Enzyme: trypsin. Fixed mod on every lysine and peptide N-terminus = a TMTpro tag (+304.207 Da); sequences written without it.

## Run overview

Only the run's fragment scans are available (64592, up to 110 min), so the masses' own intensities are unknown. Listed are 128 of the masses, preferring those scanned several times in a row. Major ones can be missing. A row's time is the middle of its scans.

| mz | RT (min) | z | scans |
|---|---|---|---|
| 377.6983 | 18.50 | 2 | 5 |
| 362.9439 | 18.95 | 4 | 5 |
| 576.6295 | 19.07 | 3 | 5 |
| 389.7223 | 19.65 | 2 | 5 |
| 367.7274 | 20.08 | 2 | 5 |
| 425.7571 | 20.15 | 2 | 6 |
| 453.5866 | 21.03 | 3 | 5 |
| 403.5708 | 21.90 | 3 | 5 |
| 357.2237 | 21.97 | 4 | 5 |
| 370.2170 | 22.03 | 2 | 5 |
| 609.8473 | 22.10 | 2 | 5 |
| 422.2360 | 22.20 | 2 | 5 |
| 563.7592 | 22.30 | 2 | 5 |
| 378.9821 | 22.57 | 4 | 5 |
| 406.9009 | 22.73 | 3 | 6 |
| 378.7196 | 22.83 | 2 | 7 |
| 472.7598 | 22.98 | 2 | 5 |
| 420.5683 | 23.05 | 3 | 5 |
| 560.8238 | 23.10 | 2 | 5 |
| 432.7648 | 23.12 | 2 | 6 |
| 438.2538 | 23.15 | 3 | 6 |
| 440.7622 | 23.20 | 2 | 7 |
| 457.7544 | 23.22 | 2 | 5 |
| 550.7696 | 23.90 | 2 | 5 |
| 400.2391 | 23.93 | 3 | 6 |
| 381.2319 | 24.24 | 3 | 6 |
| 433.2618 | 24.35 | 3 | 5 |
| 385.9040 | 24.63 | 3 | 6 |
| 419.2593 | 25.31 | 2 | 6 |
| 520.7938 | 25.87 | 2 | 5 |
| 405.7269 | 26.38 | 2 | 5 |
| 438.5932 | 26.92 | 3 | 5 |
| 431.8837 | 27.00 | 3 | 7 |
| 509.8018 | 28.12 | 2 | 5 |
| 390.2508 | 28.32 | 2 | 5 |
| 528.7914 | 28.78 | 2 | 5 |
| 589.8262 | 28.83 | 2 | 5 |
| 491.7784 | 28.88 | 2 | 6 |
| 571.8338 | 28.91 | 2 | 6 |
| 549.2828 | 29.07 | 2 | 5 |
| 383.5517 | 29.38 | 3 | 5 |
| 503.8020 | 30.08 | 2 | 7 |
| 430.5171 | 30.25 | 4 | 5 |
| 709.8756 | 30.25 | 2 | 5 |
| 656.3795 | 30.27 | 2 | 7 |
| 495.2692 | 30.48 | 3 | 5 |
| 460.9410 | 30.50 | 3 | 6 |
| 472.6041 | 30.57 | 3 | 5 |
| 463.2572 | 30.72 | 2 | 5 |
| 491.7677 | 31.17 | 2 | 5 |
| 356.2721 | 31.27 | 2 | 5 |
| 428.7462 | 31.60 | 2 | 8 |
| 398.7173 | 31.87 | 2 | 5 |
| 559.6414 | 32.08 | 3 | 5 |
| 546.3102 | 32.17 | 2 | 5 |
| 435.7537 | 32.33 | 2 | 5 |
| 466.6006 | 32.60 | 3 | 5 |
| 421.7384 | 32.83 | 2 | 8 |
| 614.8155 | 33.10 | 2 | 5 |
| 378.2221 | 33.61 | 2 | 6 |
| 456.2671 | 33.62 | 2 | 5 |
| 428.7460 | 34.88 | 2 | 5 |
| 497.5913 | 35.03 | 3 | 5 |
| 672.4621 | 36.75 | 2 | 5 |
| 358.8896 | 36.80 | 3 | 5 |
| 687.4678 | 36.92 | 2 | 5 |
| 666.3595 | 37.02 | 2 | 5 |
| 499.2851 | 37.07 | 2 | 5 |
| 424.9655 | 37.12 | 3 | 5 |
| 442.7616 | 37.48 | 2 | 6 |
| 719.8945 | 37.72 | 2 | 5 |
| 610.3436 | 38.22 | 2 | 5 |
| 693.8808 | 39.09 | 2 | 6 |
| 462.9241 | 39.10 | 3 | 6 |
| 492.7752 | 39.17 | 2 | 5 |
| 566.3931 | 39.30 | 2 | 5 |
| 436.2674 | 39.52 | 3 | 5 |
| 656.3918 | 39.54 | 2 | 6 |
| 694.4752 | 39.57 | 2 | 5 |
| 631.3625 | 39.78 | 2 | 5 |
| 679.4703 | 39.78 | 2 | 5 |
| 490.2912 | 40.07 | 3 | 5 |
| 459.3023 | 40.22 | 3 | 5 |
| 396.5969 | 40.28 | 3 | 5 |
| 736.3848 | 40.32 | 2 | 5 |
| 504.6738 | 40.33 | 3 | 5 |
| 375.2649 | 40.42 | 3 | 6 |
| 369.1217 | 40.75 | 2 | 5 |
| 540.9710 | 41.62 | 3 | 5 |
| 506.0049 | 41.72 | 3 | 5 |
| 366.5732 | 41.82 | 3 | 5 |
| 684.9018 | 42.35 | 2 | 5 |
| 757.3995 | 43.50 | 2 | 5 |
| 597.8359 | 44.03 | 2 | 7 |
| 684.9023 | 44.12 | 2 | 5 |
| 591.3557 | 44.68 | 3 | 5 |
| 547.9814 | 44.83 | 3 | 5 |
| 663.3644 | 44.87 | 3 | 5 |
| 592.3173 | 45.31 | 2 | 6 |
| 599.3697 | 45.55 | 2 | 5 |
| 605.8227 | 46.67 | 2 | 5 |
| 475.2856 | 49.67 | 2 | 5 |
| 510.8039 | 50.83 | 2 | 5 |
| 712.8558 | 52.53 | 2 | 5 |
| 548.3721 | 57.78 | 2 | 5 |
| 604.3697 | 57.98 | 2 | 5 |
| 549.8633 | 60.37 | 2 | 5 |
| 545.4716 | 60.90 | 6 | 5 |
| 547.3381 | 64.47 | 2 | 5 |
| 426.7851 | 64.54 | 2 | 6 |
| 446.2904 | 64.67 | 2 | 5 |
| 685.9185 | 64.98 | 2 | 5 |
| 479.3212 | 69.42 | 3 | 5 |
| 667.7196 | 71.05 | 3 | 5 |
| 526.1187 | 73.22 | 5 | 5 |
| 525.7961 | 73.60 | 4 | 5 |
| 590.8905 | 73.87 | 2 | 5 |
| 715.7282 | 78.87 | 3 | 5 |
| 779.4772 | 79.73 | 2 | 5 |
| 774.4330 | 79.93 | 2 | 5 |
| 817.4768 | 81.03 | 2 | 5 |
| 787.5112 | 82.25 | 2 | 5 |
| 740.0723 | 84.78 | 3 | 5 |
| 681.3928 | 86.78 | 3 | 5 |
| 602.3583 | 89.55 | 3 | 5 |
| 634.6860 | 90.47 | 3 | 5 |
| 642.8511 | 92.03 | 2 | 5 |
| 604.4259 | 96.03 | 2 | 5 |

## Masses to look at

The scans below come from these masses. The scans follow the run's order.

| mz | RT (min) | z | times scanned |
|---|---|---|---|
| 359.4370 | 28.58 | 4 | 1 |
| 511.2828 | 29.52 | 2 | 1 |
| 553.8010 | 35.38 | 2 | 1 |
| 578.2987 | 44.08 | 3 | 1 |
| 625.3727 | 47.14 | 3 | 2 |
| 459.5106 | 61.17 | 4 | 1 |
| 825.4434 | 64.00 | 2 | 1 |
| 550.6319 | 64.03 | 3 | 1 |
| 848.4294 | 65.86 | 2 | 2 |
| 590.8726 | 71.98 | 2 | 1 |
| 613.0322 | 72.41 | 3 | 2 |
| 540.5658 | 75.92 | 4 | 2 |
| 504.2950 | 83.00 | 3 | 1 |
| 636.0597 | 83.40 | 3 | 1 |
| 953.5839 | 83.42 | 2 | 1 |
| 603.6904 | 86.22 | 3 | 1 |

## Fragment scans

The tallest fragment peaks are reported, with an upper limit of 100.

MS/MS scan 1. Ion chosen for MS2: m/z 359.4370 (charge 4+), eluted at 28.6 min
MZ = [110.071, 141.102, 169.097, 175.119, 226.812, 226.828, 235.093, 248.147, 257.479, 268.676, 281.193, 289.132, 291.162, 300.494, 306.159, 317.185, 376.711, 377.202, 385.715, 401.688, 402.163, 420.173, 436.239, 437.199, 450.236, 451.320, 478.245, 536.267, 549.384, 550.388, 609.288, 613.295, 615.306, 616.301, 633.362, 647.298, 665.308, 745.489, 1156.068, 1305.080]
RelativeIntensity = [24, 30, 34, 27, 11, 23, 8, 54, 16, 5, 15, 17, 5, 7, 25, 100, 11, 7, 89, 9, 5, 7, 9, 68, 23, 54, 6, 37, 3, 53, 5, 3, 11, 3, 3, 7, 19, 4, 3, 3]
Hits:
1. RGN(deam)HEVMMR (95%)
Fragment matches: y1 at 175.119 | y2 at 306.159 | y3 at 437.199 | y4 at 536.267 | y5 at 665.308 | y6++ at 401.688 | b3 at 633.362 | b3++ at 317.185 | b4++ at 385.715 | b4+++ at 257.479 | b5++ at 450.236 | b5+++ at 300.494 | y2-NH3 at 289.132 | y3-NH3 at 420.173 | y5-H2O at 647.298 | b4-H2O++ at 376.711 | imm. H at 110.071

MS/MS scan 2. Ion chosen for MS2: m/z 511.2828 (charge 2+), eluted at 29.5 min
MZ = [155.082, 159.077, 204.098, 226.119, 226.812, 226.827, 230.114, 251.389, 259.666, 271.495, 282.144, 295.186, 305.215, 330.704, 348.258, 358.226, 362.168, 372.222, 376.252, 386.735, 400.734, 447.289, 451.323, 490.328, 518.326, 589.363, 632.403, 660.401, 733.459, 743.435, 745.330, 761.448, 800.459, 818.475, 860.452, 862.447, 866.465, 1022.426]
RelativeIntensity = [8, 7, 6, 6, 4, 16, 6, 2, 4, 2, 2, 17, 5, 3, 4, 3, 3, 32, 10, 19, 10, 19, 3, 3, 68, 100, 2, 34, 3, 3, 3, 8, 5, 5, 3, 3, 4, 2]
Hits:
1. AAAAATGAN (99%)
Fragment matches: y2 at 204.098 | y4 at 362.168 | b1 at 376.252 | b2 at 447.289 | b3 at 518.326 | b4 at 589.363 | b5 at 660.401 | b6 at 761.448 | b7 at 818.475 | b6-H2O at 743.435 | b7-H2O at 800.459 | a1 at 348.258 | a3 at 490.328 | a5 at 632.403 | a6 at 733.459 | int TG at 159.077 | int ATG at 230.114 | intact tag at 305.215

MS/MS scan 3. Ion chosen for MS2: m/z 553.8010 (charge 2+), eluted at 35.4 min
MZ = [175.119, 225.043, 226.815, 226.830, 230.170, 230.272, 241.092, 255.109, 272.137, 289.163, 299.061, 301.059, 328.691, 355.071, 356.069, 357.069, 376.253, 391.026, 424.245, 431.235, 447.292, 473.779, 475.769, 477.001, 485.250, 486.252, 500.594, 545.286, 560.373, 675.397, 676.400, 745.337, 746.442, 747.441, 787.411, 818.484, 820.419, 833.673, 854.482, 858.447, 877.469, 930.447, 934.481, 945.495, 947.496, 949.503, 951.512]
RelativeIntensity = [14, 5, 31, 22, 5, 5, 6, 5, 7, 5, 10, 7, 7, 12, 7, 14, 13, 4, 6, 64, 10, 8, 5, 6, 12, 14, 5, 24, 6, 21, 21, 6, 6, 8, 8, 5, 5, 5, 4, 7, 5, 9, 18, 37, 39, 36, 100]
Hits: none found

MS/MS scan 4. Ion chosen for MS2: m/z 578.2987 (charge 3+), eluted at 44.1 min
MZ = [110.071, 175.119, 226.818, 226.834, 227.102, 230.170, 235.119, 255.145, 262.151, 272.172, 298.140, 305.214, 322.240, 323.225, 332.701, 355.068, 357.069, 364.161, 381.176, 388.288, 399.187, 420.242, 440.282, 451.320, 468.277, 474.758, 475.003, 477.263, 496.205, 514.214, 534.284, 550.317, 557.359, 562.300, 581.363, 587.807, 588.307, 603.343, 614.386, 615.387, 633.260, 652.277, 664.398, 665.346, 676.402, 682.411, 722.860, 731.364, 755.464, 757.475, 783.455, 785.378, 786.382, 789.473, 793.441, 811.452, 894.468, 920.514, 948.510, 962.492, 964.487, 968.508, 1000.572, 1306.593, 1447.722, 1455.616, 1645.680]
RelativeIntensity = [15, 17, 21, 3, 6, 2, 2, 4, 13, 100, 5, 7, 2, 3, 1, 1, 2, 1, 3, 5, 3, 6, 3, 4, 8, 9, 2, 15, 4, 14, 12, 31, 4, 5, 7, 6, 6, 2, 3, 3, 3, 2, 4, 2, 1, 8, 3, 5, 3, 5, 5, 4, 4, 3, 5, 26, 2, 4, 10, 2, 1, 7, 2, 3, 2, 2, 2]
Hits:
1. YLTEHPEATDPR (99%)
Fragment matches: y1 at 175.119 | y2 at 272.172 | y7 at 785.378 | b1 at 468.277 | b2 at 581.363 | b3 at 682.411 | b4 at 811.452 | b5 at 948.510 | b5++ at 474.758 | b7++ at 587.807 | b10++ at 731.364 | y2-NH3 at 255.145 | b3-H2O at 664.398 | b4-H2O at 793.441 | a1 at 440.282 | a4 at 783.455 | a5 at 920.514 | int PE at 227.102 | int HP at 235.119 | int PEA at 298.140 | int EHP at 364.161 | int PEAT at 399.187 | int PEATD at 514.214 | imm. H at 110.071 | intact tag at 305.214 | b7++ isotope at 588.307

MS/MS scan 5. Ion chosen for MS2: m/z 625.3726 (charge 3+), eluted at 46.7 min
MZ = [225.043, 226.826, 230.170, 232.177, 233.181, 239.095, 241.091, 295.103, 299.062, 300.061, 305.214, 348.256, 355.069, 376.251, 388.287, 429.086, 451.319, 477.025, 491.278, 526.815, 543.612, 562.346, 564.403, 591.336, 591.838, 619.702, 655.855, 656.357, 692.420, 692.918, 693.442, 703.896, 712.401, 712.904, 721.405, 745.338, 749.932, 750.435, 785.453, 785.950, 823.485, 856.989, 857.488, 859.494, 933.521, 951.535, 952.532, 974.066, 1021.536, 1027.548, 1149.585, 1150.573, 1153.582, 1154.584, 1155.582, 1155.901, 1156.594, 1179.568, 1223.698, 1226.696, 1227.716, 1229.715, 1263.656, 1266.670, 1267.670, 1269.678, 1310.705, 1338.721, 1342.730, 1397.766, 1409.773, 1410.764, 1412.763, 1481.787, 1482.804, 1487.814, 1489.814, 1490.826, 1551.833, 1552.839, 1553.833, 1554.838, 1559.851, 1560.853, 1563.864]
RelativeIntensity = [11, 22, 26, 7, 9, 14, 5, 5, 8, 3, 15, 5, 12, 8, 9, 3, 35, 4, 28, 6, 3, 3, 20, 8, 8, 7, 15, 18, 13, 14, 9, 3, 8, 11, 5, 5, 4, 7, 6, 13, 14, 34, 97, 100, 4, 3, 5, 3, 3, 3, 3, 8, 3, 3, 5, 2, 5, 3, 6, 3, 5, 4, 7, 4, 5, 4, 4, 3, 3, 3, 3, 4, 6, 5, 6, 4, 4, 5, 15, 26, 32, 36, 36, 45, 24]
Hits:
1. ADKEQ(deam)EIK (99%)
Fragment matches: y1 at 451.319 | y2 at 564.403 | y3 at 693.442 | y5 at 951.535 | y6++ at 692.420 | y7++ at 749.932 | b1 at 376.251 | b2 at 491.278 | b4++ at 526.815 | b5++ at 591.336 | b6 at 1310.705 | b6++ at 655.855 | b7++ at 712.401 | y5-H2O at 933.521 | a1 at 348.256 | precursor-NH3+++ at 619.702 | intact tag at 305.214 | b5++ isotope at 591.838 | b6++ isotope at 656.357 | y6++ isotope at 692.918 | b7++ isotope at 712.904 | y7++ isotope at 750.435

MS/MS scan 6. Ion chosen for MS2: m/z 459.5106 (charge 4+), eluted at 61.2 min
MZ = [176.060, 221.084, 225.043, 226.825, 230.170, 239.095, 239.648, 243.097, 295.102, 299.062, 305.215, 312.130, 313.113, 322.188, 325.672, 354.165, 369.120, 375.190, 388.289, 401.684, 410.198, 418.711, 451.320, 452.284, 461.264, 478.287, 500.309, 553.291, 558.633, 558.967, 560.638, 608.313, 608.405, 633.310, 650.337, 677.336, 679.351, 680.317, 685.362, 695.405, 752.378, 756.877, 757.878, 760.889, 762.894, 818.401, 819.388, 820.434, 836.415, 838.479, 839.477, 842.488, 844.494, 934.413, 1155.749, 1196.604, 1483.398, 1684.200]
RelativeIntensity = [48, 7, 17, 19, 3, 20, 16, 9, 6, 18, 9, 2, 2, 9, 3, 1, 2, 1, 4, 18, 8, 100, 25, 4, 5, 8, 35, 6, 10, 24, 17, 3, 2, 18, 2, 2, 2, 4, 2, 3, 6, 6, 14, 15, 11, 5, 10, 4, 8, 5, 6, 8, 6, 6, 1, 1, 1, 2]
Hits:
1. FKDWGDRFR (99%)
Fragment matches: y2 at 322.188 | y3 at 478.287 | y3++ at 239.648 | y5 at 650.337 | y5++ at 325.672 | y6 at 836.415 | y6++ at 418.711 | b1 at 452.284 | b3++ at 500.309 | y3-NH3 at 461.264 | y5-NH3 at 633.310 | y6-H2O at 818.401 | y6-NH3 at 819.388 | y6-NH3++ at 410.198 | y7-NH3 at 934.413 | intact tag at 305.215

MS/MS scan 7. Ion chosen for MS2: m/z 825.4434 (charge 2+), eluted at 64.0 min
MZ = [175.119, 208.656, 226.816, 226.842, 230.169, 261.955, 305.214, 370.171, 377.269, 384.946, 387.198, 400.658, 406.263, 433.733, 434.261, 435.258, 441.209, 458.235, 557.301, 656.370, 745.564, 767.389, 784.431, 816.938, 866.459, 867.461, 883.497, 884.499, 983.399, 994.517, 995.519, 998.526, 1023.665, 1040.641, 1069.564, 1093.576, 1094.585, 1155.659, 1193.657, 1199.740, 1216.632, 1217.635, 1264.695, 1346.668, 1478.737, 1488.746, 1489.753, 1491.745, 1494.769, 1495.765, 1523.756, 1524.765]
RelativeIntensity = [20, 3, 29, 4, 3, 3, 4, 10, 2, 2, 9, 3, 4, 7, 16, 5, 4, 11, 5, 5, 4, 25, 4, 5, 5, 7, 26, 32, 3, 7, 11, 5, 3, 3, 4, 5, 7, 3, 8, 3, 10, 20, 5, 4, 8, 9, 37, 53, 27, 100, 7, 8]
Hits:
1. EFADVQVVAPDR (99%)
Fragment matches: y1 at 175.119 | y3 at 387.198 | y4 at 458.235 | y5 at 557.301 | y6 at 656.370 | y7 at 784.431 | y8 at 883.497 | y9 at 998.526 | y10 at 1069.564 | y11 at 1216.632 | b1 at 434.261 | b4 at 767.389 | b5 at 866.459 | b6 at 994.517 | b7 at 1093.576 | y3-NH3 at 370.171 | y4-NH3 at 441.209 | a1 at 406.263 | precursor-NH3++ at 816.938 | intact tag at 305.214 | b7 isotope at 1094.585

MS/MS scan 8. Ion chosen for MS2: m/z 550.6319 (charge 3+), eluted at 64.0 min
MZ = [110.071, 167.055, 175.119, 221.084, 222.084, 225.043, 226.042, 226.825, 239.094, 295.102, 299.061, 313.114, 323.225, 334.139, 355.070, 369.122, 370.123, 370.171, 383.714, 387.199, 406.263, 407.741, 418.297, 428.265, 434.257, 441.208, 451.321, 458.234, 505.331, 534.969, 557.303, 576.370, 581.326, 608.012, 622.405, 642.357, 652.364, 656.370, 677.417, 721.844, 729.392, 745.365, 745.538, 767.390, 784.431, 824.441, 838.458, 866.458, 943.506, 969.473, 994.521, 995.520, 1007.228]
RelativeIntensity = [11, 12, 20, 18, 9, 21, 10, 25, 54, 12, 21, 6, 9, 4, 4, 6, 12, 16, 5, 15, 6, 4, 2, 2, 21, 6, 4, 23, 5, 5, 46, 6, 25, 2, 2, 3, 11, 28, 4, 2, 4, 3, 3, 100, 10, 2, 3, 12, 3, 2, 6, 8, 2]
The same neutral mass as scan 7, at another charge and at about the same time. Recurring here: that scan's b5, b6, y1, y3, y4, y5, y6 and y7.
Hits:
1. EFADVQVVAPDR (99%)
Fragment matches: y1 at 175.119 | y3 at 387.199 | y4 at 458.234 | y5 at 557.303 | y6 at 656.370 | y7 at 784.431 | b1 at 434.257 | b2 at 581.326 | b3 at 652.364 | b4 at 767.390 | b5 at 866.458 | b6 at 994.521 | y3-NH3 at 370.171 | y4-NH3 at 441.208 | y7-H2O++ at 383.714 | a1 at 406.263 | a5 at 838.458 | int FAD at 334.139

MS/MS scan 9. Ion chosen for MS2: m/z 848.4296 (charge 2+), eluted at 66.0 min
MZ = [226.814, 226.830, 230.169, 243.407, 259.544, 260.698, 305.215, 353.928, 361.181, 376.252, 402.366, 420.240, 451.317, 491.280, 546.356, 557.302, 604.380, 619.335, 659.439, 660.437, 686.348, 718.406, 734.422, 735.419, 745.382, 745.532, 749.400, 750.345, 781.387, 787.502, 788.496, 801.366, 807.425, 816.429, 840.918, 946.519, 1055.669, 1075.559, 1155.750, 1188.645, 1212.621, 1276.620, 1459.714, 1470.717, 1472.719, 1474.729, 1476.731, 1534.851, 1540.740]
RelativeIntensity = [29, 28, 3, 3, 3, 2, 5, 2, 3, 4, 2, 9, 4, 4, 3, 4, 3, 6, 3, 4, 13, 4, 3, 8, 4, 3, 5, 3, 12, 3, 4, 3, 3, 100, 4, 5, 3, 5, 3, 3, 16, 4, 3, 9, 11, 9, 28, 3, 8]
Hits:
1. DAQVLDELM(ox)GER (90%)
Fragment matches: y3 at 361.181 | y6 at 750.345 | y11 at 1276.620 | b1 at 420.240 | b2 at 491.280 | b3 at 619.335 | b4 at 718.406 | b6 at 946.519 | b7 at 1075.559 | b8 at 1188.645 | y5-CH4SO at 557.302 | y6-CH4SO at 686.348 | y11-CH4SO at 1212.621 | precursor-CH4SO++ at 816.429 | intact tag at 305.215

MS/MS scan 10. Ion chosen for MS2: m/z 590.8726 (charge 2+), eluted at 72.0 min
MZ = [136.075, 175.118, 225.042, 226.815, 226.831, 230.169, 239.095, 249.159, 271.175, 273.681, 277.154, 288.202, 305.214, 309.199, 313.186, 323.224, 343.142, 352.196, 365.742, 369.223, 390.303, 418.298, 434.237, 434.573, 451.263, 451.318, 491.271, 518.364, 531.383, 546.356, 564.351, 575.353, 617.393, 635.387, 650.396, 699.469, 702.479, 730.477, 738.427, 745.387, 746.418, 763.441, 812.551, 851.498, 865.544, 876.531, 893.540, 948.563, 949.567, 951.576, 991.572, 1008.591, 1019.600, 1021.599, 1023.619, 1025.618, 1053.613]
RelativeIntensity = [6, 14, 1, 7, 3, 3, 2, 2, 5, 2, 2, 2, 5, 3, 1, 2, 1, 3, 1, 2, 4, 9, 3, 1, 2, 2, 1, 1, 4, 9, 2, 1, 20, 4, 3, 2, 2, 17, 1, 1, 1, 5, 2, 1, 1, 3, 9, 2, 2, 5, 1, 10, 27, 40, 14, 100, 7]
Hits:
1. LQALYLR (99%)
Fragment matches: y1 at 175.118 | y2 at 288.202 | y3 at 451.263 | y4 at 564.351 | y5 at 635.387 | y6 at 763.441 | b1 at 418.298 | b2 at 546.356 | b3 at 617.393 | b4 at 730.477 | b5 at 893.540 | y2-NH3 at 271.175 | y3-NH3 at 434.237 | y6-NH3 at 746.418 | a1 at 390.303 | a2 at 518.364 | a4 at 702.479 | a5 at 865.544 | int QAL at 313.186 | imm. Y at 136.075 | intact tag at 305.214
Looks chimeric with: ILPALPPR (2+, m/z 590.89): y3 at 369.223 | b2 at 531.383 | y6 at 650.396 | b4 at 699.469 | b5 at 812.551

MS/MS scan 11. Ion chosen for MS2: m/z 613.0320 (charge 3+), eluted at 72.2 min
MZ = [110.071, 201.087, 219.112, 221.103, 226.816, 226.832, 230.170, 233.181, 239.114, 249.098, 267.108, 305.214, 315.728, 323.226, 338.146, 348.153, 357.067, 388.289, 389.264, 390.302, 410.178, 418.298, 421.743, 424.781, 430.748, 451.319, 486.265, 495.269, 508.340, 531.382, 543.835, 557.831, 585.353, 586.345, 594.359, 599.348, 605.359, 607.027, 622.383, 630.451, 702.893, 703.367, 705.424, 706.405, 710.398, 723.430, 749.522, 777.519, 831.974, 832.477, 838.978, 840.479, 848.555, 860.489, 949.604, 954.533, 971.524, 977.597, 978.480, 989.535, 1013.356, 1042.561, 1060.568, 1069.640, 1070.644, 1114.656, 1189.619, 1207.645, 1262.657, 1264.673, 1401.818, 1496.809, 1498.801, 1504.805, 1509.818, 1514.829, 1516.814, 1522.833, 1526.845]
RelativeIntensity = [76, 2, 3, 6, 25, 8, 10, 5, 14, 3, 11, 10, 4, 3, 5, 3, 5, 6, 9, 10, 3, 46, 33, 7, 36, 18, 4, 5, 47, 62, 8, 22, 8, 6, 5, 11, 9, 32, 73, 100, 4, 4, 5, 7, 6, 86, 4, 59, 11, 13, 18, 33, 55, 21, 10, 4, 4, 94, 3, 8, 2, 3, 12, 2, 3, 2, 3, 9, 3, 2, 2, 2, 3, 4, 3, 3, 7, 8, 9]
Hits:
1. ILVFAEHTNGK (99%)
Fragment matches: y1 at 451.319 | y2 at 508.340 | y3 at 622.383 | y4 at 723.430 | y5 at 860.489 | y5++ at 430.748 | y6 at 989.535 | y6++ at 495.269 | y7 at 1060.568 | y8 at 1207.645 | y10++ at 710.398 | b1 at 418.298 | b2 at 531.382 | b3 at 630.451 | b4 at 777.519 | b5 at 848.555 | b6 at 977.597 | b7 at 1114.656 | b7++ at 557.831 | y3-NH3 at 605.359 | y4-H2O at 705.424 | y4-NH3 at 706.405 | y5-H2O++ at 421.743 | y6-H2O at 971.524 | y6-H2O++ at 486.265 | y7-H2O at 1042.561 | y8-H2O at 1189.619 | b8-H2O++ at 599.348 | a1 at 390.302 | a4 at 749.522 | a6 at 949.604 | precursor-H2O+++ at 607.027 | int AE at 201.087 | int FA at 219.112 | int HT-H2O at 221.103 | int HT at 239.114 | int EH-H2O at 249.098 | int EH at 267.108 | int AEH at 338.146 | int FAE at 348.153 | int HTNG at 410.178 | imm. H at 110.071 | intact tag at 305.214

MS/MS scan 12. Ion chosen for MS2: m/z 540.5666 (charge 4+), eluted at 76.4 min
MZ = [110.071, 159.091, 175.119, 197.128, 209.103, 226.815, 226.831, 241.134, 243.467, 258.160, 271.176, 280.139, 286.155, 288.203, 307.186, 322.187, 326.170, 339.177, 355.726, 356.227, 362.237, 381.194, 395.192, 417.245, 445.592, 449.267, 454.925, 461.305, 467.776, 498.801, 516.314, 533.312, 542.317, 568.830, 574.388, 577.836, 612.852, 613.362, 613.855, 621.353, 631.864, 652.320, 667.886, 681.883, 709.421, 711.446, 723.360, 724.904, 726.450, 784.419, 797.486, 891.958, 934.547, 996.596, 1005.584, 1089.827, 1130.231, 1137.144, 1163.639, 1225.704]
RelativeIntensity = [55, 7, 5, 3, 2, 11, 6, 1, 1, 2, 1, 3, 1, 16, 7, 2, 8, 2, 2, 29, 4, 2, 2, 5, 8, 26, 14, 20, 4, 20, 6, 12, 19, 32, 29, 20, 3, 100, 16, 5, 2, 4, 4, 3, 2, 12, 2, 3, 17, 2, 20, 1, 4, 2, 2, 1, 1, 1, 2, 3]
Hits:
1. GVIHWVSAAHALPVEIR (99%)
Fragment matches: y1 at 175.119 | y2 at 288.203 | y3 at 417.245 | y4 at 516.314 | y5 at 613.362 | y5++ at 307.186 | y6 at 726.450 | y7 at 797.486 | y8 at 934.547 | y8++ at 467.776 | y9 at 1005.584 | y12++ at 631.864 | y13++ at 724.904 | b1 at 362.237 | b2 at 461.305 | b3 at 574.388 | b4 at 711.446 | b4++ at 356.227 | b5++ at 449.267 | b6 at 996.596 | b6++ at 498.801 | b7++ at 542.317 | b8++ at 577.836 | b9 at 1225.704 | b10++ at 681.883 | b10+++ at 454.925 | y2-NH3 at 271.176 | y6-NH3 at 709.421 | b7-H2O++ at 533.312 | b8-H2O++ at 568.830 | int PV at 197.128 | int AH at 209.103 | int WV-CO at 258.160 | int AAH at 280.139 | int WV at 286.155 | int HAL at 322.187 | int PVE at 326.170 | imm. H at 110.071 | imm. W at 159.091

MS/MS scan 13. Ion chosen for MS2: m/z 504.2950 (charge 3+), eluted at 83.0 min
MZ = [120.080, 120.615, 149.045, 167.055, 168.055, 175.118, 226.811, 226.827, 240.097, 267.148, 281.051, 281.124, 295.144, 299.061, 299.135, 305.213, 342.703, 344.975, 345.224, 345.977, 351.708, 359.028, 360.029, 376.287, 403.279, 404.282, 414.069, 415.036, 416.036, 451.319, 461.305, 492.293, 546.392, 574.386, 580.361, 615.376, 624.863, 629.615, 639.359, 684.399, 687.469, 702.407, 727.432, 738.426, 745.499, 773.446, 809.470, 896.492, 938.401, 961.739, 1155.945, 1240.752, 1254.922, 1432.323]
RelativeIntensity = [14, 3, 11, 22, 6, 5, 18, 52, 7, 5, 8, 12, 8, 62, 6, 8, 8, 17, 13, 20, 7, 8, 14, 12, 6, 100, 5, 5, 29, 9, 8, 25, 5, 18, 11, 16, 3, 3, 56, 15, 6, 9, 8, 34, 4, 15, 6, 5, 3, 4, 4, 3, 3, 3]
Hits:
1. VPNSAVFFLGR (99%)
Fragment matches: y1 at 175.118 | y3 at 345.224 | y4 at 492.293 | y5 at 639.359 | y6 at 738.426 | y7 at 809.470 | y8 at 896.492 | b1 at 404.282 | b3 at 615.376 | b4 at 702.407 | b5 at 773.446 | b4-H2O at 684.399 | a1 at 376.287 | int FF-CO at 267.148 | int PNS-H2O at 281.124 | int FF at 295.144 | int PNS at 299.135 | imm. F at 120.080 | intact tag at 305.213

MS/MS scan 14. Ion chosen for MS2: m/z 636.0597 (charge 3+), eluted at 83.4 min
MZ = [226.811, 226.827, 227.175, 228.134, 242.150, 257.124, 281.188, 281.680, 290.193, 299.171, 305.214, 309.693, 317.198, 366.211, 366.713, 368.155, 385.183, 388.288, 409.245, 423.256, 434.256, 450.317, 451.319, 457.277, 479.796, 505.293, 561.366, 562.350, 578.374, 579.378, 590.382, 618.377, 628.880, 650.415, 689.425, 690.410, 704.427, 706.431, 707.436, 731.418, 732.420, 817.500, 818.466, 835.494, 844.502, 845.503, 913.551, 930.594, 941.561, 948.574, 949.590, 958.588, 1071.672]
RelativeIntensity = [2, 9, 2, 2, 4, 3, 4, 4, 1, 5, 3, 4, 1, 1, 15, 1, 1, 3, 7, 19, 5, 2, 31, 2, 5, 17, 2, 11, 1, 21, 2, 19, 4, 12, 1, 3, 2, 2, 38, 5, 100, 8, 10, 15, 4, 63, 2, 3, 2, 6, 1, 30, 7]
Hits:
1. EALNLLIQGAQK (99%)
Fragment matches: y1 at 451.319 | y2 at 579.378 | y2++ at 290.193 | y3 at 650.415 | y4 at 707.436 | y5 at 835.494 | y6 at 948.574 | b1 at 434.256 | b2 at 505.293 | b3 at 618.377 | b4 at 732.420 | b5 at 845.503 | b6 at 958.588 | b7 at 1071.672 | y2-H2O at 561.366 | y2-NH3 at 562.350 | y2-NH3++ at 281.680 | y3-NH3++ at 317.198 | y4-H2O at 689.425 | y4-NH3 at 690.410 | y5-NH3 at 818.466 | b6-NH3 at 941.561 | a3 at 590.382 | a4 at 704.427 | a6 at 930.594 | int LL at 227.175 | int LN at 228.134 | int IQ at 242.150 | int QGA at 257.124 | int ALN at 299.171 | int QGAQ at 385.183 | intact tag at 305.214

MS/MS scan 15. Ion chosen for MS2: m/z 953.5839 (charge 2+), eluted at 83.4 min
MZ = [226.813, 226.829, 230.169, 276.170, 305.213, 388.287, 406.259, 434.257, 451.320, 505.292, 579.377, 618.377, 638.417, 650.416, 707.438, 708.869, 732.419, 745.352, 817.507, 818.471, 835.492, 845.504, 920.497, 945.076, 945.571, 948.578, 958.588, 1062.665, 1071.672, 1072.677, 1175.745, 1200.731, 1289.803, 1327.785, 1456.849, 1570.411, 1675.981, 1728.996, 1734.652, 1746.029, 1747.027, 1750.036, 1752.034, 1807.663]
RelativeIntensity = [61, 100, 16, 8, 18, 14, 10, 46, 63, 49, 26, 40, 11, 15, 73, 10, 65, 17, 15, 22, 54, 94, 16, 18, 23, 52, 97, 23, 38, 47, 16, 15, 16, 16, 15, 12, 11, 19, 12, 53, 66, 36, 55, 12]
Same neutral mass as scan 14, at another charge and at about the same time. Shared peaks include that scan's b6, b7, y1, y2, y3, y4, y5 and y6.
Hits:
1. EALNLLIQGAQK (99%)
Fragment matches: y1 at 451.320 | y2 at 579.377 | y3 at 650.416 | y4 at 707.438 | y5 at 835.492 | y6 at 948.578 | b1 at 434.257 | b2 at 505.292 | b3 at 618.377 | b4 at 732.419 | b5 at 845.504 | b6 at 958.588 | b7 at 1071.672 | b10 at 1327.785 | y5-NH3 at 818.471 | a1 at 406.259 | a5 at 817.507 | precursor-NH3++ at 945.076 | intact tag at 305.213 | precursor-NH3++ isotope at 945.571 | b7 isotope at 1072.677

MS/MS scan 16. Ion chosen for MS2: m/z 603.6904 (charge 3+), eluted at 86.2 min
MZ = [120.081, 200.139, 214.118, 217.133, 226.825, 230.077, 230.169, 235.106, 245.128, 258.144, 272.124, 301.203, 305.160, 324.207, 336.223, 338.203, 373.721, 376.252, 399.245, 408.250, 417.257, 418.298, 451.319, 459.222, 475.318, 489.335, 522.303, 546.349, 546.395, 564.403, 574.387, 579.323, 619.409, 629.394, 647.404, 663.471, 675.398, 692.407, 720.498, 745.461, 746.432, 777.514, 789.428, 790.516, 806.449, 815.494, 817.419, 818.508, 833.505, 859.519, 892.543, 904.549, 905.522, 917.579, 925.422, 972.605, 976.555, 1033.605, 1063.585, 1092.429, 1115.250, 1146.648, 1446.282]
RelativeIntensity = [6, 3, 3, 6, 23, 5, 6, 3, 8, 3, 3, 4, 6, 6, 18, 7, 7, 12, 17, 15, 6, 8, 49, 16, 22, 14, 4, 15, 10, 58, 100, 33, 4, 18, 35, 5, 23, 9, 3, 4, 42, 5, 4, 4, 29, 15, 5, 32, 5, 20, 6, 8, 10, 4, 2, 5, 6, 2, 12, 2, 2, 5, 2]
Hits:
1. AIGTVSAVNIGSIFR (99%)
Fragment matches: y4 at 522.303 | y5 at 579.323 | y6 at 692.407 | y7 at 806.449 | y8 at 905.522 | y9 at 976.555 | y10 at 1063.585 | b1 at 376.252 | b2 at 489.335 | b4 at 647.404 | b6 at 833.505 | b7 at 904.549 | y2-NH3 at 305.160 | y7-NH3 at 789.428 | b4-H2O at 629.394 | b6-H2O at 815.494 | a4 at 619.409 | int GTV at 258.144 | imm. F at 120.081
Looks chimeric with: IGVPFVDGGVIK (3+, m/z 603.71): y1 at 451.319 | b2 at 475.318 | y2 at 564.403 | b3 at 574.387 | y3 at 663.471 | y4 at 720.498 | y5 at 777.514 | b5 at 818.508 | y6 at 892.543 | b6 at 917.579 | b9 at 1146.648

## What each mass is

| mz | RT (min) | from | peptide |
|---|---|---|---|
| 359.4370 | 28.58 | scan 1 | RGN(deam)HEVMMR |
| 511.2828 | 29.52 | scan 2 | AAAAATGAN |
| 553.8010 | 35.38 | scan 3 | unknown |
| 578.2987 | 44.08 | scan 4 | YLTEHPEATDPR |
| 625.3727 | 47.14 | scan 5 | ADKEQ(deam)EIK |
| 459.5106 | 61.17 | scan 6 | FKDWGDRFR |
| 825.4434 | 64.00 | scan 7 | EFADVQVVAPDR |
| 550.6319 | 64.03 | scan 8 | EFADVQVVAPDR |
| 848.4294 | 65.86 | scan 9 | DAQVLDELM(ox)GER |
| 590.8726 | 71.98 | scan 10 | LQALYLR |
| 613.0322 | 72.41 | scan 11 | ILVFAEHTNGK |
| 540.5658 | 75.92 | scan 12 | GVIHWVSAAHALPVEIR |
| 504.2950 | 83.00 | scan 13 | VPNSAVFFLGR |
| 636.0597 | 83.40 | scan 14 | EALNLLIQGAQK |
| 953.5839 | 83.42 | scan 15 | EALNLLIQGAQK |
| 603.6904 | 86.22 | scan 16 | AIGTVSAVNIGSIFR |